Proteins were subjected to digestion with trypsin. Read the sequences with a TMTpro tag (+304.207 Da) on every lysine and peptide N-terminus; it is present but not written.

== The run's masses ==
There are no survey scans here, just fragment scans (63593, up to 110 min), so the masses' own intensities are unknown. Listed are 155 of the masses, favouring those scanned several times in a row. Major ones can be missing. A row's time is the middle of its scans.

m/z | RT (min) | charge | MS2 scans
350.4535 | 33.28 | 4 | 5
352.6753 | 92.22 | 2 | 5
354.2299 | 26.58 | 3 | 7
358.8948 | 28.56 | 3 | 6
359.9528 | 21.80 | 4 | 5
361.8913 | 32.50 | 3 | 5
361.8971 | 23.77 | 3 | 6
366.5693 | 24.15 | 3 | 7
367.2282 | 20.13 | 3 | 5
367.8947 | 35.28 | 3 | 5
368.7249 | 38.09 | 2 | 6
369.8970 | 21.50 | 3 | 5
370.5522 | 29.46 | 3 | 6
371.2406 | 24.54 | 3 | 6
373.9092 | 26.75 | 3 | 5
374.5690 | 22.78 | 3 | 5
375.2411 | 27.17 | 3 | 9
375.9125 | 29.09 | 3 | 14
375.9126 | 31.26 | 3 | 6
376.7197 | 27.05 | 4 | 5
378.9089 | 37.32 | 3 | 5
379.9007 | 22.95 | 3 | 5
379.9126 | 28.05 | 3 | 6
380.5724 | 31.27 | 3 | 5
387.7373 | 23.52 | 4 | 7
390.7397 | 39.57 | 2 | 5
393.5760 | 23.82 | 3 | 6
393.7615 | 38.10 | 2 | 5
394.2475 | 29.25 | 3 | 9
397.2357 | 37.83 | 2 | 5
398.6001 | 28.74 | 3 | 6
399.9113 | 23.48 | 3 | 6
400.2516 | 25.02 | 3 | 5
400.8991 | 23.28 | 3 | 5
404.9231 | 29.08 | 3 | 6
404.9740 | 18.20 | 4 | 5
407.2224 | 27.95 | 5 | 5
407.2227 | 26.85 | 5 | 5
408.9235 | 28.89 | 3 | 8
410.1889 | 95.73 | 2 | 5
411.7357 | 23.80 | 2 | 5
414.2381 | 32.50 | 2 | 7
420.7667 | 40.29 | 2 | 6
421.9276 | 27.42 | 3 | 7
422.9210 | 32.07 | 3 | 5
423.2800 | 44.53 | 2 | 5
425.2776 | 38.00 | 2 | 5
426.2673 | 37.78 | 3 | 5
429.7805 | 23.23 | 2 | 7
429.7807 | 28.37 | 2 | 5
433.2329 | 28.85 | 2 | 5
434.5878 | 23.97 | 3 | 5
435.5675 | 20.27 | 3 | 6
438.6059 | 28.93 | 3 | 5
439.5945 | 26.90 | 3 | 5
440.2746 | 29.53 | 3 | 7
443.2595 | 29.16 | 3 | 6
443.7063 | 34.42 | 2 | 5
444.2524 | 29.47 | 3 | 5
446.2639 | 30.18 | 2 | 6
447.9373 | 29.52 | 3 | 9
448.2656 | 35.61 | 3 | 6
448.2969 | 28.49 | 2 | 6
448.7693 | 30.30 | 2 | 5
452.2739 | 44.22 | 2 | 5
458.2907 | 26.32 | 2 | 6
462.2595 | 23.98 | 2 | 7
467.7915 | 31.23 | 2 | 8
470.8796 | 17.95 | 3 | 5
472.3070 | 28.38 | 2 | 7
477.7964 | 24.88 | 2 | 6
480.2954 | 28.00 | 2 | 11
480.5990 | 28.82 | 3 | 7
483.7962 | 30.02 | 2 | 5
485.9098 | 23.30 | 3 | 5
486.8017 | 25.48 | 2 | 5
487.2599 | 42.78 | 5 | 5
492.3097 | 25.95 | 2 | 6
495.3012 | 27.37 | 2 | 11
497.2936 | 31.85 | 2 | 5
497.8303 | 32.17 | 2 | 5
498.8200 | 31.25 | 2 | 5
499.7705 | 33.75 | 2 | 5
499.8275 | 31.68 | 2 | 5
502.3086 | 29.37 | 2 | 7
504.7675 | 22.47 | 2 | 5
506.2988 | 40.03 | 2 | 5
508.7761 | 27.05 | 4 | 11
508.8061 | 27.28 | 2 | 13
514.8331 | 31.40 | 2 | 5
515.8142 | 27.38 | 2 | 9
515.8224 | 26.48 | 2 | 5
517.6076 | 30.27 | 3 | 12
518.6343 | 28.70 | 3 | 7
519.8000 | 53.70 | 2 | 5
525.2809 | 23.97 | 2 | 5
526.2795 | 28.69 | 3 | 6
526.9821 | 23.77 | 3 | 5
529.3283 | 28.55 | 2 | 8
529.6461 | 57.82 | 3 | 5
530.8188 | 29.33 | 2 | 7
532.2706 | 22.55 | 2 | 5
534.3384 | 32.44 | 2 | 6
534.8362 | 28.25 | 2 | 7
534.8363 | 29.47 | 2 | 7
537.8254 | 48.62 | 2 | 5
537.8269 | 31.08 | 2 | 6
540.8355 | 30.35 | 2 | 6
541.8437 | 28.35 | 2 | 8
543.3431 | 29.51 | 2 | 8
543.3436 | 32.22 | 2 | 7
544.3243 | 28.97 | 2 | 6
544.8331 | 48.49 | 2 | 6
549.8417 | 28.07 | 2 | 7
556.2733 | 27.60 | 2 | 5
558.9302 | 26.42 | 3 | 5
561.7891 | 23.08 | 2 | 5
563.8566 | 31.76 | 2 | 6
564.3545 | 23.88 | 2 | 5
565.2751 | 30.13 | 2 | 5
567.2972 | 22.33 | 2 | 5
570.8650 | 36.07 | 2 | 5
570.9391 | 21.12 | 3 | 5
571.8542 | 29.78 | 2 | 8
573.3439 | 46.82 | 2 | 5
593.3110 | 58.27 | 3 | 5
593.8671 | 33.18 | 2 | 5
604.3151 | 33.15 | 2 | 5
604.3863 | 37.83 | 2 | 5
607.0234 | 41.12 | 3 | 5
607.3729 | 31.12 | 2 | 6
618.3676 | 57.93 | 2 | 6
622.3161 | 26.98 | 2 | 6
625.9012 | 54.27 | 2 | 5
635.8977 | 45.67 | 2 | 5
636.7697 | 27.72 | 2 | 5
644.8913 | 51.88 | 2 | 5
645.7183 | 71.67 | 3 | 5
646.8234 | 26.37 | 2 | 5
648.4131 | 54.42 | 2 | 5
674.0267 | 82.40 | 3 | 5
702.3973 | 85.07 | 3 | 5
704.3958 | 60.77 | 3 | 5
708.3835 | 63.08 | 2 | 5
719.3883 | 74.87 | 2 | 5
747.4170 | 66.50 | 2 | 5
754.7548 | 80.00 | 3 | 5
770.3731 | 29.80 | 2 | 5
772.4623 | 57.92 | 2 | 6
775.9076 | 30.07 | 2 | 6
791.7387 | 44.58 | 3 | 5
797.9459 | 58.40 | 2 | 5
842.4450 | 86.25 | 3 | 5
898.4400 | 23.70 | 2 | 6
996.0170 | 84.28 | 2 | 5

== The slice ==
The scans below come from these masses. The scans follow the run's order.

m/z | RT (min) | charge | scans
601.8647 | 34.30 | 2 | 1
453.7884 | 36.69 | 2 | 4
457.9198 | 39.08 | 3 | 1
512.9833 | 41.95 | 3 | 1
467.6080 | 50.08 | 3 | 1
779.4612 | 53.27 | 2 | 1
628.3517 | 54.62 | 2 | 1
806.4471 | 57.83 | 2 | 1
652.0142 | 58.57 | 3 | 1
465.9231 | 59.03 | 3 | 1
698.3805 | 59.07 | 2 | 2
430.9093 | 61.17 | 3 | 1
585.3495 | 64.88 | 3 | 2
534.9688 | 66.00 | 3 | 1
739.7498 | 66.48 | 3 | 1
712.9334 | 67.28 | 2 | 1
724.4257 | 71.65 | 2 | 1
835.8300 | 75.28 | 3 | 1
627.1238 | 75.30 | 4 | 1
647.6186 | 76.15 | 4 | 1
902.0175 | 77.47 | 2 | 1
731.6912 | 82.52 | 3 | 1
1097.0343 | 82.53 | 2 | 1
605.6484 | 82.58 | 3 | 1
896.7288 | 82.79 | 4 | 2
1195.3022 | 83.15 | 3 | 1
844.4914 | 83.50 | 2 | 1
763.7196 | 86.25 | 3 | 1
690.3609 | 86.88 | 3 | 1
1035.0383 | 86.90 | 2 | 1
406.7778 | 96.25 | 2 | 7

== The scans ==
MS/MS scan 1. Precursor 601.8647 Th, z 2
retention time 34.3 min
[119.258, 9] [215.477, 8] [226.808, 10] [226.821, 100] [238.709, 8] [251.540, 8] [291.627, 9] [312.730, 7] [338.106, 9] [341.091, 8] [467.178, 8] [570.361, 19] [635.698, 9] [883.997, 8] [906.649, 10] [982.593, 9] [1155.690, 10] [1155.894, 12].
Possible peptides: unknown

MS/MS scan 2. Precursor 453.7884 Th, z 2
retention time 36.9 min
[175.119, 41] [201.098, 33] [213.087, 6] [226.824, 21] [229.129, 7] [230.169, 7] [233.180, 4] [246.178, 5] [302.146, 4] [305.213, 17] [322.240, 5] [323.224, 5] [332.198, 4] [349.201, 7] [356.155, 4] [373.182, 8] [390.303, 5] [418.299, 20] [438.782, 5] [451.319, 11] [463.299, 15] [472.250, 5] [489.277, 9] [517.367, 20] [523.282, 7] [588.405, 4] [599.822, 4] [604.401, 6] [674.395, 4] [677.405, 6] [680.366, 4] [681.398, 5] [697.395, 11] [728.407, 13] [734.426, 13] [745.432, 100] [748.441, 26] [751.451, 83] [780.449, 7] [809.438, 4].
Possible peptides: unidentified

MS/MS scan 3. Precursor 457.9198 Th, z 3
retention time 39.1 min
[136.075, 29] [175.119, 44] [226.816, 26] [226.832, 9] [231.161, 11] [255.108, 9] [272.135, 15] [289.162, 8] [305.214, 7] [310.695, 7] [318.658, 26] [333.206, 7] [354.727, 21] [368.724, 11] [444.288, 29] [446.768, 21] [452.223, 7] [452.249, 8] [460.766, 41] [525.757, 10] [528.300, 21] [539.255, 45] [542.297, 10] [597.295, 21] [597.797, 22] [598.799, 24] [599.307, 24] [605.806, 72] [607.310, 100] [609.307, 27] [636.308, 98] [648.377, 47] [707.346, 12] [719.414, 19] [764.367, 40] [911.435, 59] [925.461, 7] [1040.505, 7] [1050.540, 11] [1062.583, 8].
Possible peptides:
- RFGAPSYNR (99%)
Ions assigned: 175.12 = y1, 289.16 = y2, 452.22 = y3, 539.26 = y4, 636.31 = y5, 318.66 = y5++, 707.35 = y6, 764.37 = y7, 911.44 = y8, 231.16 = b1++, 333.21 = b3++, 368.72 = b4++, 460.77 = b6++, 542.30 = b7++, 272.14 = y2-NH3, 648.38 = b3-NH3, 719.41 = b4-NH3, 136.08 = imm(Y), 305.21 = cleaved tag

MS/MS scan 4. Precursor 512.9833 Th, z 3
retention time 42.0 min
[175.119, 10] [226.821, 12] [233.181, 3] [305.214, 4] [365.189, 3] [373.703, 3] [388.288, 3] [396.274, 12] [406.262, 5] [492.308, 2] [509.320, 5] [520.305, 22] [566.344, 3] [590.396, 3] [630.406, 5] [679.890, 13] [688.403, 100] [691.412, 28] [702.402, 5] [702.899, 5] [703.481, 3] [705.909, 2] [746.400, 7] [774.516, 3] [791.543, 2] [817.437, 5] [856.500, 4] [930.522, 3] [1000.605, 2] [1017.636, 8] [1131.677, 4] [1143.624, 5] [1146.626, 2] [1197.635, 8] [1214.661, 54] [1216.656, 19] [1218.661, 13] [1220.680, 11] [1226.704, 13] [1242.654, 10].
Possible peptides:
- TNPEALKR (99%)
Ions assigned: 175.12 = y1, 791.54 = y4, 396.27 = y4++, 1017.64 = y6, 509.32 = y6++, 1131.68 = y7, 566.34 = y7++, 406.26 = b1, 520.31 = b2, 746.40 = b4, 817.44 = b5, 930.52 = b6, 590.40 = y2-NH3, 703.48 = y3-NH3, 774.52 = y4-NH3, 1000.61 = y6-NH3, 492.31 = a2, 305.21 = cleaved tag

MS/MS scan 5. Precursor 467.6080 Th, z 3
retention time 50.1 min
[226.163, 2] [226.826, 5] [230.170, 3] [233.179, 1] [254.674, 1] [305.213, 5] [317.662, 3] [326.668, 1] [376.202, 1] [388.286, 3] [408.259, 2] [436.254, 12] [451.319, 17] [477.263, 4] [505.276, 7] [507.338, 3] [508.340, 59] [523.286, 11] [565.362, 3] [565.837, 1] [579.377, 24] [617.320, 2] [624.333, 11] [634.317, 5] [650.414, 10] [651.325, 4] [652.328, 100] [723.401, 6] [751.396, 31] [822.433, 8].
Possible peptides:
- MSEVAAGK (99%)
Ions assigned: 451.32 = y1, 226.16 = y1++, 508.34 = y2, 254.67 = y2++, 579.38 = y3, 650.41 = y4, 436.25 = b1, 523.29 = b2, 652.33 = b3, 751.40 = b4, 822.43 = b5, 505.28 = b2-H2O, 634.32 = b3-H2O, 408.26 = a1, 624.33 = a3, 723.40 = a4, 305.21 = cleaved tag

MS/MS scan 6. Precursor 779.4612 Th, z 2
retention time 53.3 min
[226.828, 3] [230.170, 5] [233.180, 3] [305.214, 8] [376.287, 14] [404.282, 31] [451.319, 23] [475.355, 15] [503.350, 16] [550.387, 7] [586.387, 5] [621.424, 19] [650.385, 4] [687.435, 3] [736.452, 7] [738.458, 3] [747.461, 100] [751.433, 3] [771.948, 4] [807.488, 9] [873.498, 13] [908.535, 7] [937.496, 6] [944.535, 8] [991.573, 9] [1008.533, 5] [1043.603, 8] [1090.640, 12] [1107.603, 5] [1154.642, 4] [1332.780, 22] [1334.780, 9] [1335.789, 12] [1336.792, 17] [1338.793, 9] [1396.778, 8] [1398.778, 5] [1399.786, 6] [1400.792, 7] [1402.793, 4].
Possible peptides:
- VVM[Oxidation]TADAVK (99%)
Ions assigned: 451.32 = y1, 550.39 = y2, 621.42 = y3, 736.45 = y4, 807.49 = y5, 908.54 = y6, 1154.64 = y8, 404.28 = b1, 503.35 = b2, 650.39 = b3, 751.43 = b4, 937.50 = b6, 1008.53 = b7, 1107.60 = b8, 991.57 = y7-CH4SO, 1090.64 = y8-CH4SO, 586.39 = b3-CH4SO, 687.44 = b4-CH4SO, 873.50 = b6-CH4SO, 944.54 = b7-CH4SO, 1043.60 = b8-CH4SO, 376.29 = a1, 475.36 = a2, 747.46 = prec-CH4SO++, 305.21 = cleaved tag

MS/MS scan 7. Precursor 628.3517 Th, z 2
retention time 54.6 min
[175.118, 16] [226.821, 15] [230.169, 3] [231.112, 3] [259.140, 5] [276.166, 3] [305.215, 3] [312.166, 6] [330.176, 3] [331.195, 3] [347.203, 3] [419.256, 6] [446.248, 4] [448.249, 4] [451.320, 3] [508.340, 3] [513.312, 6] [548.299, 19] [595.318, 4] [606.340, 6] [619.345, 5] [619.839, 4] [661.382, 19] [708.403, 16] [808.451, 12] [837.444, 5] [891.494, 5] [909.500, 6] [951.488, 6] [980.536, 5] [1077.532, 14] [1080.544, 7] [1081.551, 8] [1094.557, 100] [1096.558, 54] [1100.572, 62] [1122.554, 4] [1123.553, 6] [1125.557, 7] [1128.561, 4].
Possible peptides:
- NELFTATR (99%)
Ions assigned: 175.12 = y1, 276.17 = y2, 347.20 = y3, 448.25 = y4, 595.32 = y5, 708.40 = y6, 837.44 = y7, 419.26 = b1, 548.30 = b2, 661.38 = b3, 808.45 = b4, 909.50 = b5, 980.54 = b6, 259.14 = y2-NH3, 330.18 = y3-NH3, 891.49 = b5-H2O, 619.35 = prec-H2O++, 619.84 = prec-NH3++, 305.22 = cleaved tag

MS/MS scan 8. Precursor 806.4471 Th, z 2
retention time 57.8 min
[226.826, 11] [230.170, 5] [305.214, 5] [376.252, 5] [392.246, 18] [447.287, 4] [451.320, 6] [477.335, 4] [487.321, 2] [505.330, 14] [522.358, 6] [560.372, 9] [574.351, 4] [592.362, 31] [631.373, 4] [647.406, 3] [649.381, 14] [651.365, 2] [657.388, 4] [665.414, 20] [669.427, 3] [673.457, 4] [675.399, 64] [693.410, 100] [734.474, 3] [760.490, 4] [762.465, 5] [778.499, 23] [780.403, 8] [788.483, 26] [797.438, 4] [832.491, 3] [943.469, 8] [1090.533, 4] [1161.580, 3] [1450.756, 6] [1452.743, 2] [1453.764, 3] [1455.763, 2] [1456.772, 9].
Possible peptides:
- SSTAEYFAK (99%)
Ions assigned: 451.32 = y1, 522.36 = y2, 669.43 = y3, 832.49 = y4, 392.25 = b1, 651.37 = b4, 780.40 = b5, 943.47 = b6, 1090.53 = b7, 1161.58 = b8, 505.33 = y2-NH3, 797.44 = prec-H2O++, 305.21 = cleaved tag

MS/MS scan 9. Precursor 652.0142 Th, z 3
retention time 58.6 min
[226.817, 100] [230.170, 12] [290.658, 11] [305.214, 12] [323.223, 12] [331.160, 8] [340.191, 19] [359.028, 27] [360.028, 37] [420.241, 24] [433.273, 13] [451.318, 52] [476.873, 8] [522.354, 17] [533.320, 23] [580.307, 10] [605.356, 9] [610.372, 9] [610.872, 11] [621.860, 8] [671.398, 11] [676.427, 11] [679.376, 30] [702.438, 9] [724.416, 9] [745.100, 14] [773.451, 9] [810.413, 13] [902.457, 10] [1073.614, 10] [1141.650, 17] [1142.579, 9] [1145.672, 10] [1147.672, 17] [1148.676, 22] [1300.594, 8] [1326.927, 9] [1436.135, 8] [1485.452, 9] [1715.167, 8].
Possible peptides:
- QM[Oxidation]VMIGYSDSAK (99%)
Ions assigned: 451.32 = y1, 522.35 = y2, 724.42 = y4, 433.27 = b1, 580.31 = b2, 679.38 = b3, 810.41 = b4, 305.21 = cleaved tag

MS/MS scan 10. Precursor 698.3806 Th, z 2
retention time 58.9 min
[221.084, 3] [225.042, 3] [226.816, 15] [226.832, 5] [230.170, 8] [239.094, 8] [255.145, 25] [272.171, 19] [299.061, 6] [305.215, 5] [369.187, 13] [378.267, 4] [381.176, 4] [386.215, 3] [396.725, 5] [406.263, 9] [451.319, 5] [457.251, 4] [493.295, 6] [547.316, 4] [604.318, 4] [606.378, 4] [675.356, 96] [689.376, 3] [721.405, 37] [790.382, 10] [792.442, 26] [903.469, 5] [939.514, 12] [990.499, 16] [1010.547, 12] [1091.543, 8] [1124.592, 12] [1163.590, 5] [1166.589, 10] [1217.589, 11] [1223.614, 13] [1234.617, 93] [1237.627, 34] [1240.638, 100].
Possible peptides:
- TSLDAFANPR (99%)
Ions assigned: 272.17 = y2, 386.22 = y3, 457.25 = y4, 604.32 = y5, 675.36 = y6, 790.38 = y7, 903.47 = y8, 990.50 = y9, 406.26 = b1, 493.30 = b2, 606.38 = b3, 721.41 = b4, 792.44 = b5, 939.51 = b6, 1010.55 = b7, 1124.59 = b8, 255.15 = y2-NH3, 369.19 = y3-NH3, 378.27 = a1, 689.38 = prec-H2O++, 305.22 = cleaved tag

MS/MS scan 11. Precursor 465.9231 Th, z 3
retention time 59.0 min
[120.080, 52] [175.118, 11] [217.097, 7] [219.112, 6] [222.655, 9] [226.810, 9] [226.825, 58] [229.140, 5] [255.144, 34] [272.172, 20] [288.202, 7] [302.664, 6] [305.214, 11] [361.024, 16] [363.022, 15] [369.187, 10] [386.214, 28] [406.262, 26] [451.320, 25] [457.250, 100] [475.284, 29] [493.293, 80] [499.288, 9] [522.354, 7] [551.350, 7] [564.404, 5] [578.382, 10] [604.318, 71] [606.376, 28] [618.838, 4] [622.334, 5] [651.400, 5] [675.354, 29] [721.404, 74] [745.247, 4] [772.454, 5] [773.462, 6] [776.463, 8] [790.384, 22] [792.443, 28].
The same neutral mass as scan 10, at another charge and at about the same time. The peaks in common include that scan's b4, b5, y2, y3, y4, y5, y6 and y7.
Possible peptides:
- TSLDAFANPR (99%)
Ions assigned: 175.12 = y1, 272.17 = y2, 386.21 = y3, 457.25 = y4, 604.32 = y5, 302.66 = y5++, 675.35 = y6, 790.38 = y7, 406.26 = b1, 493.29 = b2, 606.38 = b3, 721.40 = b4, 792.44 = b5, 255.14 = y2-NH3, 369.19 = y3-NH3, 475.28 = b2-H2O, 578.38 = a3, 219.11 = internal-AF, 120.08 = imm(F), 305.21 = cleaved tag

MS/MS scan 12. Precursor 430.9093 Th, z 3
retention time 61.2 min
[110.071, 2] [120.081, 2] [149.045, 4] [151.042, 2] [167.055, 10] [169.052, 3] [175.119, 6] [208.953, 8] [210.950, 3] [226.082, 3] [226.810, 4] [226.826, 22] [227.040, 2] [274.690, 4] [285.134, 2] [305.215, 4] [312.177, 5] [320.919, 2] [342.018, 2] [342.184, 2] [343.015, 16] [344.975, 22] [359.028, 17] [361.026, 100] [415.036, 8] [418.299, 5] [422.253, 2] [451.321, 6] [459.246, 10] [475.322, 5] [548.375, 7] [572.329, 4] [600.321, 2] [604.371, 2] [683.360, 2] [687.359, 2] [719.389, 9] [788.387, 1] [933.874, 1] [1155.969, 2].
Possible peptides:
- IGEDIFHR (99%)
Ions assigned: 175.12 = y1, 312.18 = y2, 459.25 = y3, 572.33 = y4, 687.36 = y5, 418.30 = b1, 475.32 = b2, 604.37 = b3, 719.39 = b4, 110.07 = imm(H), 120.08 = imm(F), 305.22 = cleaved tag

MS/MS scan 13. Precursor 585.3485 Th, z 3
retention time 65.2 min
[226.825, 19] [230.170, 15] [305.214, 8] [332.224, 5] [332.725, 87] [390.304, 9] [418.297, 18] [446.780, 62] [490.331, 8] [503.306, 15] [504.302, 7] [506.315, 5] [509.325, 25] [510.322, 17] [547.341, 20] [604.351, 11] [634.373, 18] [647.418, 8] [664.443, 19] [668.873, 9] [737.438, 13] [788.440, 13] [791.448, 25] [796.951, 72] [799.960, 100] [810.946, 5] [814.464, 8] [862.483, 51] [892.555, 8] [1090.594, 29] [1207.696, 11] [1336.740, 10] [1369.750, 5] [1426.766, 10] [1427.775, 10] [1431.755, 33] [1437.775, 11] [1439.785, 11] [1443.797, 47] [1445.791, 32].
Possible peptides:
- LESLDLDGKR (99%)
Ions assigned: 664.44 = y3, 332.73 = y3++, 892.56 = y5, 446.78 = y5++, 1207.70 = y8, 604.35 = y8++, 1336.74 = y9, 668.87 = y9++, 418.30 = b1, 547.34 = b2, 634.37 = b3, 862.48 = b5, 1090.59 = b7, 647.42 = y3-NH3, 390.30 = a1, 490.33 = internal-GK, 305.21 = cleaved tag

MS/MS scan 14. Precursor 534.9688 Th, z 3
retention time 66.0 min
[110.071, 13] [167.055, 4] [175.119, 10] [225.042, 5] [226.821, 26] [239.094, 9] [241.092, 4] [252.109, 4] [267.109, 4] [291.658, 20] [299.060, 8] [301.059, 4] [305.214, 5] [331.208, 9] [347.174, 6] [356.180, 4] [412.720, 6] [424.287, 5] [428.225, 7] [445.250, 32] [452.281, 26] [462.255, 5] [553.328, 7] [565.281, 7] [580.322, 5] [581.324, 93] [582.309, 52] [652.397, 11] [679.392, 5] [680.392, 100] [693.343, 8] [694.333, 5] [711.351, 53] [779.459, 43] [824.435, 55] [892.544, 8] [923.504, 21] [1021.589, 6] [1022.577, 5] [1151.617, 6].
Possible peptides:
- FEVVLEHNGVR (99%)
Ions assigned: 175.12 = y1, 331.21 = y3, 445.25 = y4, 582.31 = y5, 291.66 = y5++, 711.35 = y6, 356.18 = y6++, 824.44 = y7, 412.72 = y7++, 923.50 = y8, 462.26 = y8++, 1022.58 = y9, 1151.62 = y10, 452.28 = b1, 581.32 = b2, 680.39 = b3, 779.46 = b4, 892.54 = b5, 1021.59 = b6, 428.23 = y4-NH3, 565.28 = y5-NH3, 693.34 = y6-H2O, 347.17 = y6-H2O++, 424.29 = a1, 553.33 = a2, 652.40 = a3, 252.11 = internal-HN, 267.11 = internal-EH, 110.07 = imm(H), 305.21 = cleaved tag

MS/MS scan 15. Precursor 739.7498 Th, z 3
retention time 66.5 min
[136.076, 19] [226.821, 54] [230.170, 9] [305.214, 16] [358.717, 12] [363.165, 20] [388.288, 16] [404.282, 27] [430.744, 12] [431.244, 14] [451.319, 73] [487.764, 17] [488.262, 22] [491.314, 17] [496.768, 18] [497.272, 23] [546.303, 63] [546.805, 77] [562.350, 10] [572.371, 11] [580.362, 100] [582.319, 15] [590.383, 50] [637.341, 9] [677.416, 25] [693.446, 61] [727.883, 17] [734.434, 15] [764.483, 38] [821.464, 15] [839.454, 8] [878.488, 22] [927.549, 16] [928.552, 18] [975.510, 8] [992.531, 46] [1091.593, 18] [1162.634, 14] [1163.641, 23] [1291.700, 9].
Possible peptides:
- VSVSGSGNVAQYAIEK (99%)
Ions assigned: 451.32 = y1, 580.36 = y2, 693.45 = y3, 764.48 = y4, 927.55 = y5, 404.28 = b1, 491.31 = b2, 590.38 = b3, 677.42 = b4, 734.43 = b5, 821.46 = b6, 878.49 = b7, 992.53 = b8, 1091.59 = b9, 1162.63 = b10, 562.35 = y2-H2O, 572.37 = b3-H2O, 975.51 = b8-NH3, 363.17 = internal-AQY, 136.08 = imm(Y), 305.21 = cleaved tag, 928.55 = y5 13C

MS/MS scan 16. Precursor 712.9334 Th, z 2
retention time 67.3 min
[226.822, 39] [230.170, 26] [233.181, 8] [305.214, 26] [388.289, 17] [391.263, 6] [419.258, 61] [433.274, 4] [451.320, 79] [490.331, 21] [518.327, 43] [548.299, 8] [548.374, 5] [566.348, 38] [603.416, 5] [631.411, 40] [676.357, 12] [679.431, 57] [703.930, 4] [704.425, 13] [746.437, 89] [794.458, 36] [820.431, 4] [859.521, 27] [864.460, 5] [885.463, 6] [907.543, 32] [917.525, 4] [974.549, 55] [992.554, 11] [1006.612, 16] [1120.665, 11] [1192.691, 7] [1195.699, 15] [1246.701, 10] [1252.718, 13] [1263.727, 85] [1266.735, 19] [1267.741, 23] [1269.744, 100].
Possible peptides:
- NVLDLDK (99%)
Ions assigned: 451.32 = y1, 566.35 = y2, 679.43 = y3, 794.46 = y4, 907.54 = y5, 1006.61 = y6, 419.26 = b1, 518.33 = b2, 631.41 = b3, 746.44 = b4, 859.52 = b5, 974.55 = b6, 391.26 = a1, 490.33 = a2, 603.42 = a3, 703.93 = prec-H2O++, 704.43 = prec-NH3++, 305.21 = cleaved tag

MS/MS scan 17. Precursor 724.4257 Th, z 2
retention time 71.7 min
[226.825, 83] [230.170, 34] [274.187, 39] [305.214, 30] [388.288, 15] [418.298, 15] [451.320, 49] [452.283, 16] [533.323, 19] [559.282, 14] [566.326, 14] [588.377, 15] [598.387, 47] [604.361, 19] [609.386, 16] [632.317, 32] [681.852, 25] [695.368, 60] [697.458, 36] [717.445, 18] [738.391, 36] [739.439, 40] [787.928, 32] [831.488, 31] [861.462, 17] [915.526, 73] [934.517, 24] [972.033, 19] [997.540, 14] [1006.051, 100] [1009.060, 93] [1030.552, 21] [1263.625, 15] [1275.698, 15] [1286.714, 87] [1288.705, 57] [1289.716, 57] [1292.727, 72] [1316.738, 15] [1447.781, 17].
Possible peptides:
- IDAINITEVR (99%)
Ions assigned: 274.19 = y2, 915.53 = y8, 1030.55 = y9, 418.30 = b1, 533.32 = b2, 604.36 = b3, 717.45 = b4, 831.49 = b5, 305.21 = cleaved tag

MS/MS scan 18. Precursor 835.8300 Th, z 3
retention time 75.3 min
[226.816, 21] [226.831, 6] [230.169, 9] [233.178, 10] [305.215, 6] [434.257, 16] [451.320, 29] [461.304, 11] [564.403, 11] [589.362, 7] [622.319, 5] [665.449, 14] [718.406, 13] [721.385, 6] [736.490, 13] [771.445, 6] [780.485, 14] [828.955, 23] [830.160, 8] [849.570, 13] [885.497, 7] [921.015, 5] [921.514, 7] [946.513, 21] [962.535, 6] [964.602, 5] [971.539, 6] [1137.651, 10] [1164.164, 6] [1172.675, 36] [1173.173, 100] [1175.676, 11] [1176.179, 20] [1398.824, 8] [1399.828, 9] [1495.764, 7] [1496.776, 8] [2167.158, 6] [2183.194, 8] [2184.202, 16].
Possible peptides:
- GVQEIDYKDIATLK (99%)
Ions assigned: 451.32 = y1, 564.40 = y2, 665.45 = y3, 736.49 = y4, 849.57 = y5, 964.60 = y6, 780.49 = y8++, 461.30 = b2, 589.36 = b3, 718.41 = b4, 946.51 = b6, 771.45 = b8++, 828.96 = b9++, 885.50 = b10++, 921.02 = b11++, 971.54 = b12++, 962.54 = b12-H2O++, 830.16 = prec-NH3+++, 305.22 = cleaved tag, 921.51 = b11++ 13C

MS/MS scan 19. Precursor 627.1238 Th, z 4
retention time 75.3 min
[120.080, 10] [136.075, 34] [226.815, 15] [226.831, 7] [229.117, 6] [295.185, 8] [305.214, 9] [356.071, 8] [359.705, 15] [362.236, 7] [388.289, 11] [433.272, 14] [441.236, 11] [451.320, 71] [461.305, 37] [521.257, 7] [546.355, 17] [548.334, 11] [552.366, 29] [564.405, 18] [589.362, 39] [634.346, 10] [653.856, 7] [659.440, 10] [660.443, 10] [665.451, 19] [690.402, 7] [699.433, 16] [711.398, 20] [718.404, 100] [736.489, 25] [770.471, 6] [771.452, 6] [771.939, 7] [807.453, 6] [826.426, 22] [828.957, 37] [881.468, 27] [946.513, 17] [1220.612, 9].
Same neutral mass as scan 18, at another charge and at about the same time. The peaks in common include scan 18's b4, b6, b8++, b9++, y1, y2, y3 and y4.
Possible peptides:
- GVQEIDYKDIATLK (99%)
Ions assigned: 451.32 = y1, 564.41 = y2, 665.45 = y3, 736.49 = y4, 362.24 = b1, 461.31 = b2, 589.36 = b3, 718.40 = b4, 946.51 = b6, 771.45 = b8++, 828.96 = b9++, 229.12 = internal-ID, 548.33 = internal-KD, 711.40 = internal-DYK, 826.43 = internal-DYKD, 136.08 = imm(Y), 305.21 = cleaved tag

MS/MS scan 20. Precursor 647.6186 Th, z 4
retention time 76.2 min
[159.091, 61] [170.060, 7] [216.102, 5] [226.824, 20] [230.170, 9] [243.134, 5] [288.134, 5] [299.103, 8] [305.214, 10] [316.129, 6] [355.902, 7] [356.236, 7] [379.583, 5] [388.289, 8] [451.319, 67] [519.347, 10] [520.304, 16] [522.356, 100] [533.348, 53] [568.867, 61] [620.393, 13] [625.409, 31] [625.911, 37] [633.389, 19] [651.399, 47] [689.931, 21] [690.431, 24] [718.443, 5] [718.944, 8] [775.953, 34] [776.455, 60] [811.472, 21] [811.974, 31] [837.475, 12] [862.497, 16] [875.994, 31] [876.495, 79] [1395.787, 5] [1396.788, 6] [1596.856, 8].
Possible peptides:
- GSALKALEGDAEWEAK (99%)
Ions assigned: 451.32 = y1, 522.36 = y2, 651.40 = y3, 837.48 = y4, 520.30 = b3, 633.39 = b4, 533.35 = b5++, 568.87 = b6++, 625.41 = b7++, 689.93 = b8++, 718.44 = b9++, 775.95 = b10++, 811.47 = b11++, 875.99 = b12++, 243.13 = internal-LE, 288.13 = internal-EW-CO, 316.13 = internal-EW, 159.09 = imm(W), 305.21 = cleaved tag, 625.91 = b7++ 13C, 690.43 = b8++ 13C, 718.94 = b9++ 13C, 776.46 = b10++ 13C, 811.97 = b11++ 13C

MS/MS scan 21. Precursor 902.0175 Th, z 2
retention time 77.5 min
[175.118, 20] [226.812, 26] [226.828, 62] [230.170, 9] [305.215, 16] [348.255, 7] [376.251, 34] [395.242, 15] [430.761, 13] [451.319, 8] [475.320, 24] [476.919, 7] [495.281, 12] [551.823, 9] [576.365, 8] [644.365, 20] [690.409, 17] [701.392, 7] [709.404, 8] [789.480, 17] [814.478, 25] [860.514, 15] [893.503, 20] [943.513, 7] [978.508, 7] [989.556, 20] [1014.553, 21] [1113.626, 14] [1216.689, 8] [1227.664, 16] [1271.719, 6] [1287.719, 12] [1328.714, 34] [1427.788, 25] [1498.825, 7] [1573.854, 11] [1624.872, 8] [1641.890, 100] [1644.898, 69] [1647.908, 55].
Possible peptides:
- AVTNVAELNALVER (99%)
Ions assigned: 175.12 = y1, 701.39 = y6, 814.48 = y7, 943.51 = y8, 1014.55 = y9, 1113.63 = y10, 1227.66 = y11, 1328.71 = y12, 1427.79 = y13, 376.25 = b1, 475.32 = b2, 576.37 = b3, 690.41 = b4, 789.48 = b5, 860.51 = b6, 989.56 = b7, 1216.69 = b9, 1287.72 = b10, 348.26 = a1, 893.50 = prec-NH3++, 305.22 = cleaved tag

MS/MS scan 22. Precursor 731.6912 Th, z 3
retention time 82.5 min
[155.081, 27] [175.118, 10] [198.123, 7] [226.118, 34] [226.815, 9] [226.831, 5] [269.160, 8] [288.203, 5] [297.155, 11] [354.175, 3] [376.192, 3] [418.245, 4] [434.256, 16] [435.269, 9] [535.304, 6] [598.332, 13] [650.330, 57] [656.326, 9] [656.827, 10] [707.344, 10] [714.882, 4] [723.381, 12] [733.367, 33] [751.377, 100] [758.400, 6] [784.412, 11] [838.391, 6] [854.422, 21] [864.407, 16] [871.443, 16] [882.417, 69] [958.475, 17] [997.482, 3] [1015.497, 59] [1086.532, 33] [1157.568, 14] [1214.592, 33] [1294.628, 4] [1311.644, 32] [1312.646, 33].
Possible peptides:
- ETDTMPGAAGSSWYFLR (99%)
Ions assigned: 175.12 = y1, 288.20 = y2, 435.27 = y3, 598.33 = y4, 784.41 = y5, 871.44 = y6, 958.48 = y7, 1015.50 = y8, 1086.53 = y9, 1157.57 = y10, 1214.59 = y11, 1311.64 = y12, 656.33 = y12++, 434.26 = b1, 535.30 = b2, 650.33 = b3, 751.38 = b4, 882.42 = b5, 418.25 = y3-NH3, 854.42 = y6-NH3, 997.48 = y8-H2O, 1294.63 = y12-NH3, 733.37 = b4-H2O, 864.41 = b5-H2O, 723.38 = a4, 155.08 = internal-PG, 226.12 = internal-PGA, 297.16 = internal-PGAA, 354.18 = internal-PGAAG, 656.83 = y12++ 13C, 1312.65 = y12 13C

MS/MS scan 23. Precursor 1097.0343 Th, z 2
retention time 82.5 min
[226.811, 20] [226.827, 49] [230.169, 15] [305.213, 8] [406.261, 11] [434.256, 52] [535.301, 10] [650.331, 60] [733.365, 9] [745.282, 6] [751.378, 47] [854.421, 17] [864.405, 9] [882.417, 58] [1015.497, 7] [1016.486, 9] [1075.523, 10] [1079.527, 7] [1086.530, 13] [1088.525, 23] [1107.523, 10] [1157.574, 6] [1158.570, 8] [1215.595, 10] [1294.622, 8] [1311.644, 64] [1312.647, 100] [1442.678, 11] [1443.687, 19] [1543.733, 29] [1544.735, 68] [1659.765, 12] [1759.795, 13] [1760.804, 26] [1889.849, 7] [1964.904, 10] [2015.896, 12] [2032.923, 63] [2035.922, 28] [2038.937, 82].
Same neutral mass as scan 22, at another charge and at about the same time. Recurring here: scan 22's b2, b3, b4, b5, y8, y9, y10 and y12.
Possible peptides:
- ETDTMPGAAGSSWYFLR (99%)
Ions assigned: 1015.50 = y8, 1086.53 = y9, 1157.57 = y10, 1311.64 = y12, 1442.68 = y13, 1543.73 = y14, 1759.80 = y16, 434.26 = b1, 535.30 = b2, 650.33 = b3, 751.38 = b4, 882.42 = b5, 1107.52 = b8, 854.42 = y6-NH3, 1294.62 = y12-NH3, 733.37 = b4-H2O, 864.41 = b5-H2O, 406.26 = a1, 1079.53 = a8, 1088.53 = prec-NH3++, 305.21 = cleaved tag, 1158.57 = y10 13C, 1312.65 = y12 13C, 1443.69 = y13 13C, 1760.80 = y16 13C

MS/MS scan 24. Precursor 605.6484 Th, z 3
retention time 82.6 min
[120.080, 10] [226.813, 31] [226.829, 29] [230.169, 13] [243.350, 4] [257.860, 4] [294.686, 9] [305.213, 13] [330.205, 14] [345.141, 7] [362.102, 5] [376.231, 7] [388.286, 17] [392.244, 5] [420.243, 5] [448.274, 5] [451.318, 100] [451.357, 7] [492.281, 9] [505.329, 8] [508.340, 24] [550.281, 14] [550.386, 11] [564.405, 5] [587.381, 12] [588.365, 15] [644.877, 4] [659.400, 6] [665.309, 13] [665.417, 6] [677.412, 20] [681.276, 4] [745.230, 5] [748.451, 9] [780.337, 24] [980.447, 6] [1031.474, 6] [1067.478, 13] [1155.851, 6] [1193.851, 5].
Possible peptides:
- SLTAASSLDDMLMR (99%)
Ions assigned: 550.28 = y4, 665.31 = y5, 780.34 = y6, 980.45 = y8, 1067.48 = y9, 392.24 = b1, 505.33 = b2, 677.41 = b4, 748.45 = b5, 588.37 = b3-H2O, 659.40 = b4-H2O, 362.10 = internal-DDM, 305.21 = cleaved tag

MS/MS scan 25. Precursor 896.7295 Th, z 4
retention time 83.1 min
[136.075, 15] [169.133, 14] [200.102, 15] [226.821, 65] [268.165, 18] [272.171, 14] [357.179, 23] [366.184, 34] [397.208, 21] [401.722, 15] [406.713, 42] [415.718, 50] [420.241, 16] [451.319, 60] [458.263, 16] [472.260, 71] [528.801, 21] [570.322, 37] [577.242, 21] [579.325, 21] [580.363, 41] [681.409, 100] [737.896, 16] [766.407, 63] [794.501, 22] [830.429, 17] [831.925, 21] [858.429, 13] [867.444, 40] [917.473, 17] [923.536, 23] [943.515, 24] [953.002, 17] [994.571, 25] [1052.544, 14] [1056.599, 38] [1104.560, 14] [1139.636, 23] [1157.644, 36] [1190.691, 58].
Possible peptides:
- N[Deamidated]SHSVIITPGYGMAVAQAQYPVAEITEK (98%)
Ions assigned: 451.32 = y1, 580.36 = y2, 681.41 = y3, 923.54 = y5, 994.57 = y6, 1190.69 = y8, 420.24 = b1, 366.18 = b4++, 830.43 = b5, 415.72 = b5++, 943.52 = b6, 472.26 = b6++, 1056.60 = b7, 528.80 = b7++, 1157.64 = b8, 579.33 = b8++, 737.90 = b11++, 766.41 = b12++, 831.93 = b13++, 867.44 = b14++, 357.18 = b4-H2O++, 406.71 = b5-H2O++, 1139.64 = b8-H2O, 570.32 = b8-H2O++, 200.10 = internal-AQ, 268.17 = internal-PVA, 397.21 = internal-PVAE, 577.24 = internal-PGYGMA, 136.08 = imm(Y)

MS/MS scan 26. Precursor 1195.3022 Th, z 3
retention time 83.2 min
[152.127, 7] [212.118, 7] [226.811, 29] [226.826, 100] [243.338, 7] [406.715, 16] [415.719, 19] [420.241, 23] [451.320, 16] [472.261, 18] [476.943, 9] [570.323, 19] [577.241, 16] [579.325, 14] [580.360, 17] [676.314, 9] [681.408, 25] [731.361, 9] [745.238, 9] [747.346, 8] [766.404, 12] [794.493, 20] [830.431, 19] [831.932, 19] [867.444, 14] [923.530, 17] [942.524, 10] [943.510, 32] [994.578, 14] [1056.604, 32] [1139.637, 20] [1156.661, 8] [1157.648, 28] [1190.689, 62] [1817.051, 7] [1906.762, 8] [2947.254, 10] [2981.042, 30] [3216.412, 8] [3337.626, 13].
Same neutral mass as scan 25, at another charge and at about the same time. The peaks in common include that scan's b13++, b14++, y1, y2, y3, y5, y6 and y8.
Possible peptides:
- N[Deamidated]SHSVIITPGYGMAVAQAQYPVAEITEK (99%)
Ions assigned: 451.32 = y1, 580.36 = y2, 681.41 = y3, 794.49 = y4, 923.53 = y5, 994.58 = y6, 1190.69 = y8, 420.24 = b1, 731.36 = b4, 830.43 = b5, 415.72 = b5++, 943.51 = b6, 472.26 = b6++, 1056.60 = b7, 1157.65 = b8, 579.33 = b8++, 766.40 = b12++, 831.93 = b13++, 867.44 = b14++, 406.72 = b5-H2O++, 1139.64 = b8-H2O, 570.32 = b8-H2O++, 577.24 = internal-PGYGMA

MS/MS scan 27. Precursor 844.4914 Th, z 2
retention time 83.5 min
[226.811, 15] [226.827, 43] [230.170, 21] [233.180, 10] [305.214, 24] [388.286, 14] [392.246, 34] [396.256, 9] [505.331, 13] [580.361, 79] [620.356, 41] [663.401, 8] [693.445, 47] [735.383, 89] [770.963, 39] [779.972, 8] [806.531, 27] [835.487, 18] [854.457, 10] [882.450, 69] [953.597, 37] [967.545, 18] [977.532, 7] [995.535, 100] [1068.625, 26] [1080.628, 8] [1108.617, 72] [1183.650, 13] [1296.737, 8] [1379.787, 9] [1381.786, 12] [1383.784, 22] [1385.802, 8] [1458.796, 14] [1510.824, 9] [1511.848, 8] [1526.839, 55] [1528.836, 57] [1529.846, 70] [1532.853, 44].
Possible peptides:
- SLDDFLIKQ[Deamidated] (99%)
Ions assigned: 580.36 = y2, 693.45 = y3, 806.53 = y4, 953.60 = y5, 1068.63 = y6, 1183.65 = y7, 1296.74 = y8, 392.25 = b1, 505.33 = b2, 620.36 = b3, 735.38 = b4, 882.45 = b5, 995.54 = b6, 1108.62 = b7, 770.96 = b8++, 977.53 = b6-H2O, 854.46 = a5, 967.55 = a6, 1080.63 = a7, 835.49 = prec-H2O++, 305.21 = cleaved tag

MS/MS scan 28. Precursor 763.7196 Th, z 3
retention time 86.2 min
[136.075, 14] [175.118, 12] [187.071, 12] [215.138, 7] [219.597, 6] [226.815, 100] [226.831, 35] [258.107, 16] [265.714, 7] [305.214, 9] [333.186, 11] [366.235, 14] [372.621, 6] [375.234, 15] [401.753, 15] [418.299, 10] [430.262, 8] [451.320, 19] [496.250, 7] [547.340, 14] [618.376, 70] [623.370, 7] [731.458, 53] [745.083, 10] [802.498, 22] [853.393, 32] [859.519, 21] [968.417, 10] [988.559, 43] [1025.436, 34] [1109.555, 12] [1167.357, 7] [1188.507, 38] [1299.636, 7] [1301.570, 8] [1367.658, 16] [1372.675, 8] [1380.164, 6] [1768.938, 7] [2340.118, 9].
Possible peptides:
- IEAIAGEIYGDGNWYSAR (99%)
Ions assigned: 175.12 = y1, 333.19 = y3, 496.25 = y4, 853.39 = y7, 968.42 = y8, 1025.44 = y9, 1188.51 = y10, 418.30 = b1, 547.34 = b2, 618.38 = b3, 731.46 = b4, 802.50 = b5, 859.52 = b6, 988.56 = b7, 187.07 = internal-GE, 258.11 = internal-AGE, 136.08 = imm(Y), 305.21 = cleaved tag

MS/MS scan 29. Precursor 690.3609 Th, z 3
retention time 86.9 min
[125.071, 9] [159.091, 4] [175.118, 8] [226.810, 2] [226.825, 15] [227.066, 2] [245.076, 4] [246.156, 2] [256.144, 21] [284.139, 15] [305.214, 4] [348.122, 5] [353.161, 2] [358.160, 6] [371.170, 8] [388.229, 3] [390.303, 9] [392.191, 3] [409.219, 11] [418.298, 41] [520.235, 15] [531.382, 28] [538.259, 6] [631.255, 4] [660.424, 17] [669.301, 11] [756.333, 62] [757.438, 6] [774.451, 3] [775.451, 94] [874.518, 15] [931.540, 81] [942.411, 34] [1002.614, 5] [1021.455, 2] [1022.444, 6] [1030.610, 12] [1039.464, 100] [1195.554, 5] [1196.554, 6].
Possible peptides:
- IIEDVGVPWSMEYAR (99%)
Ions assigned: 175.12 = y1, 246.16 = y2, 409.22 = y3, 538.26 = y4, 669.30 = y5, 756.33 = y6, 942.41 = y7, 1039.46 = y8, 520.24 = y8++, 1195.55 = y10, 418.30 = b1, 531.38 = b2, 660.42 = b3, 775.45 = b4, 874.52 = b5, 931.54 = b6, 1030.61 = b7, 392.19 = y3-NH3, 1021.46 = y8-H2O, 1022.44 = y8-NH3, 757.44 = b4-H2O, 390.30 = a1, 1002.61 = a7, 227.07 = internal-ED-H2O, 245.08 = internal-ED, 256.14 = internal-PW-CO, 284.14 = internal-PW, 348.12 = internal-SME, 353.16 = internal-PWS-H2O, 358.16 = internal-IED, 371.17 = internal-PWS, 631.26 = internal-PWSME, 159.09 = imm(W), 305.21 = cleaved tag, 1196.55 = y10 13C

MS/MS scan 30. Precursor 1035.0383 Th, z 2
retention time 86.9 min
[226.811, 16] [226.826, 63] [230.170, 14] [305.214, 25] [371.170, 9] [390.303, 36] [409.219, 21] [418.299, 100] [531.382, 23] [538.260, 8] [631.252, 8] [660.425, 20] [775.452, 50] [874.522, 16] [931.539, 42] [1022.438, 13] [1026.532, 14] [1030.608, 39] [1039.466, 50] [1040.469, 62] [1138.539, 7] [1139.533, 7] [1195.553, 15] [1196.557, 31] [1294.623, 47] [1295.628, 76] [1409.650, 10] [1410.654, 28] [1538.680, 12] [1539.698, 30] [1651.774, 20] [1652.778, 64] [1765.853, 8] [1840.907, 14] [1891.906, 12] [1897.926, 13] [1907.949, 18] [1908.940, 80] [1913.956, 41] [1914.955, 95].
Same neutral mass as scan 29, in a different charge state and at about the same time. Recurring here: scan 29's b4, b5, b6, b7, y3, y4, y8 and y10.
Possible peptides:
- IIEDVGVPWSMEYAR (99%)
Ions assigned: 409.22 = y3, 538.26 = y4, 1039.47 = y8, 1138.54 = y9, 1195.55 = y10, 1294.62 = y11, 1409.65 = y12, 1538.68 = y13, 1651.77 = y14, 418.30 = b1, 531.38 = b2, 660.43 = b3, 775.45 = b4, 874.52 = b5, 931.54 = b6, 1030.61 = b7, 1022.44 = y8-NH3, 390.30 = a1, 1026.53 = prec-NH3++, 371.17 = internal-PWS, 631.25 = internal-PWSME, 305.21 = cleaved tag, 1040.47 = y8 13C, 1139.53 = y9 13C

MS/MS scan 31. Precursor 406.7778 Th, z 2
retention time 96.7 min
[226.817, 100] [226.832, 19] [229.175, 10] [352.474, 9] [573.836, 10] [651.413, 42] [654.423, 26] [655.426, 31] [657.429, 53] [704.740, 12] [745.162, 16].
Possible peptides: no reliable match

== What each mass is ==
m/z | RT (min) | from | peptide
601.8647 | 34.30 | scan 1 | not assigned
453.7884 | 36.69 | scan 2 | not assigned
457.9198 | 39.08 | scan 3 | RFGAPSYNR
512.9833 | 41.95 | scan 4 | TNPEALKR
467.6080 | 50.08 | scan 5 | MSEVAAGK
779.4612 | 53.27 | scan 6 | VVM[Oxidation]TADAVK
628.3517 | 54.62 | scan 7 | NELFTATR
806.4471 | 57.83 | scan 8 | SSTAEYFAK
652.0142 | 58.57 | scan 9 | QM[Oxidation]VMIGYSDSAK
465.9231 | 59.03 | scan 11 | TSLDAFANPR
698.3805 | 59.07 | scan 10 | TSLDAFANPR
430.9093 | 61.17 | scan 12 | IGEDIFHR
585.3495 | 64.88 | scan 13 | LESLDLDGKR
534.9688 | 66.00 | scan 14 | FEVVLEHNGVR
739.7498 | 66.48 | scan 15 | VSVSGSGNVAQYAIEK
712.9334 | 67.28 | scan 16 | NVLDLDK
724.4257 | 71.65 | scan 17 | IDAINITEVR
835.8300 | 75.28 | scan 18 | GVQEIDYKDIATLK
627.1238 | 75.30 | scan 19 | GVQEIDYKDIATLK
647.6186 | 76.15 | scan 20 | GSALKALEGDAEWEAK
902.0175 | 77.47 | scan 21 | AVTNVAELNALVER
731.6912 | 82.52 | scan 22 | ETDTMPGAAGSSWYFLR
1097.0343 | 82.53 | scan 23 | ETDTMPGAAGSSWYFLR
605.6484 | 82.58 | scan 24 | SLTAASSLDDMLMR
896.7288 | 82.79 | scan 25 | N[Deamidated]SHSVIITPGYGMAVAQAQYPVAEITEK
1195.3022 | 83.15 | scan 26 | N[Deamidated]SHSVIITPGYGMAVAQAQYPVAEITEK
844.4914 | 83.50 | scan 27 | SLDDFLIKQ[Deamidated]
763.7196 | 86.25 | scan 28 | IEAIAGEIYGDGNWYSAR
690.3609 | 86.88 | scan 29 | IIEDVGVPWSMEYAR
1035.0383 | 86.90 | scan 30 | IIEDVGVPWSMEYAR
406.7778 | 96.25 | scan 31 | not assigned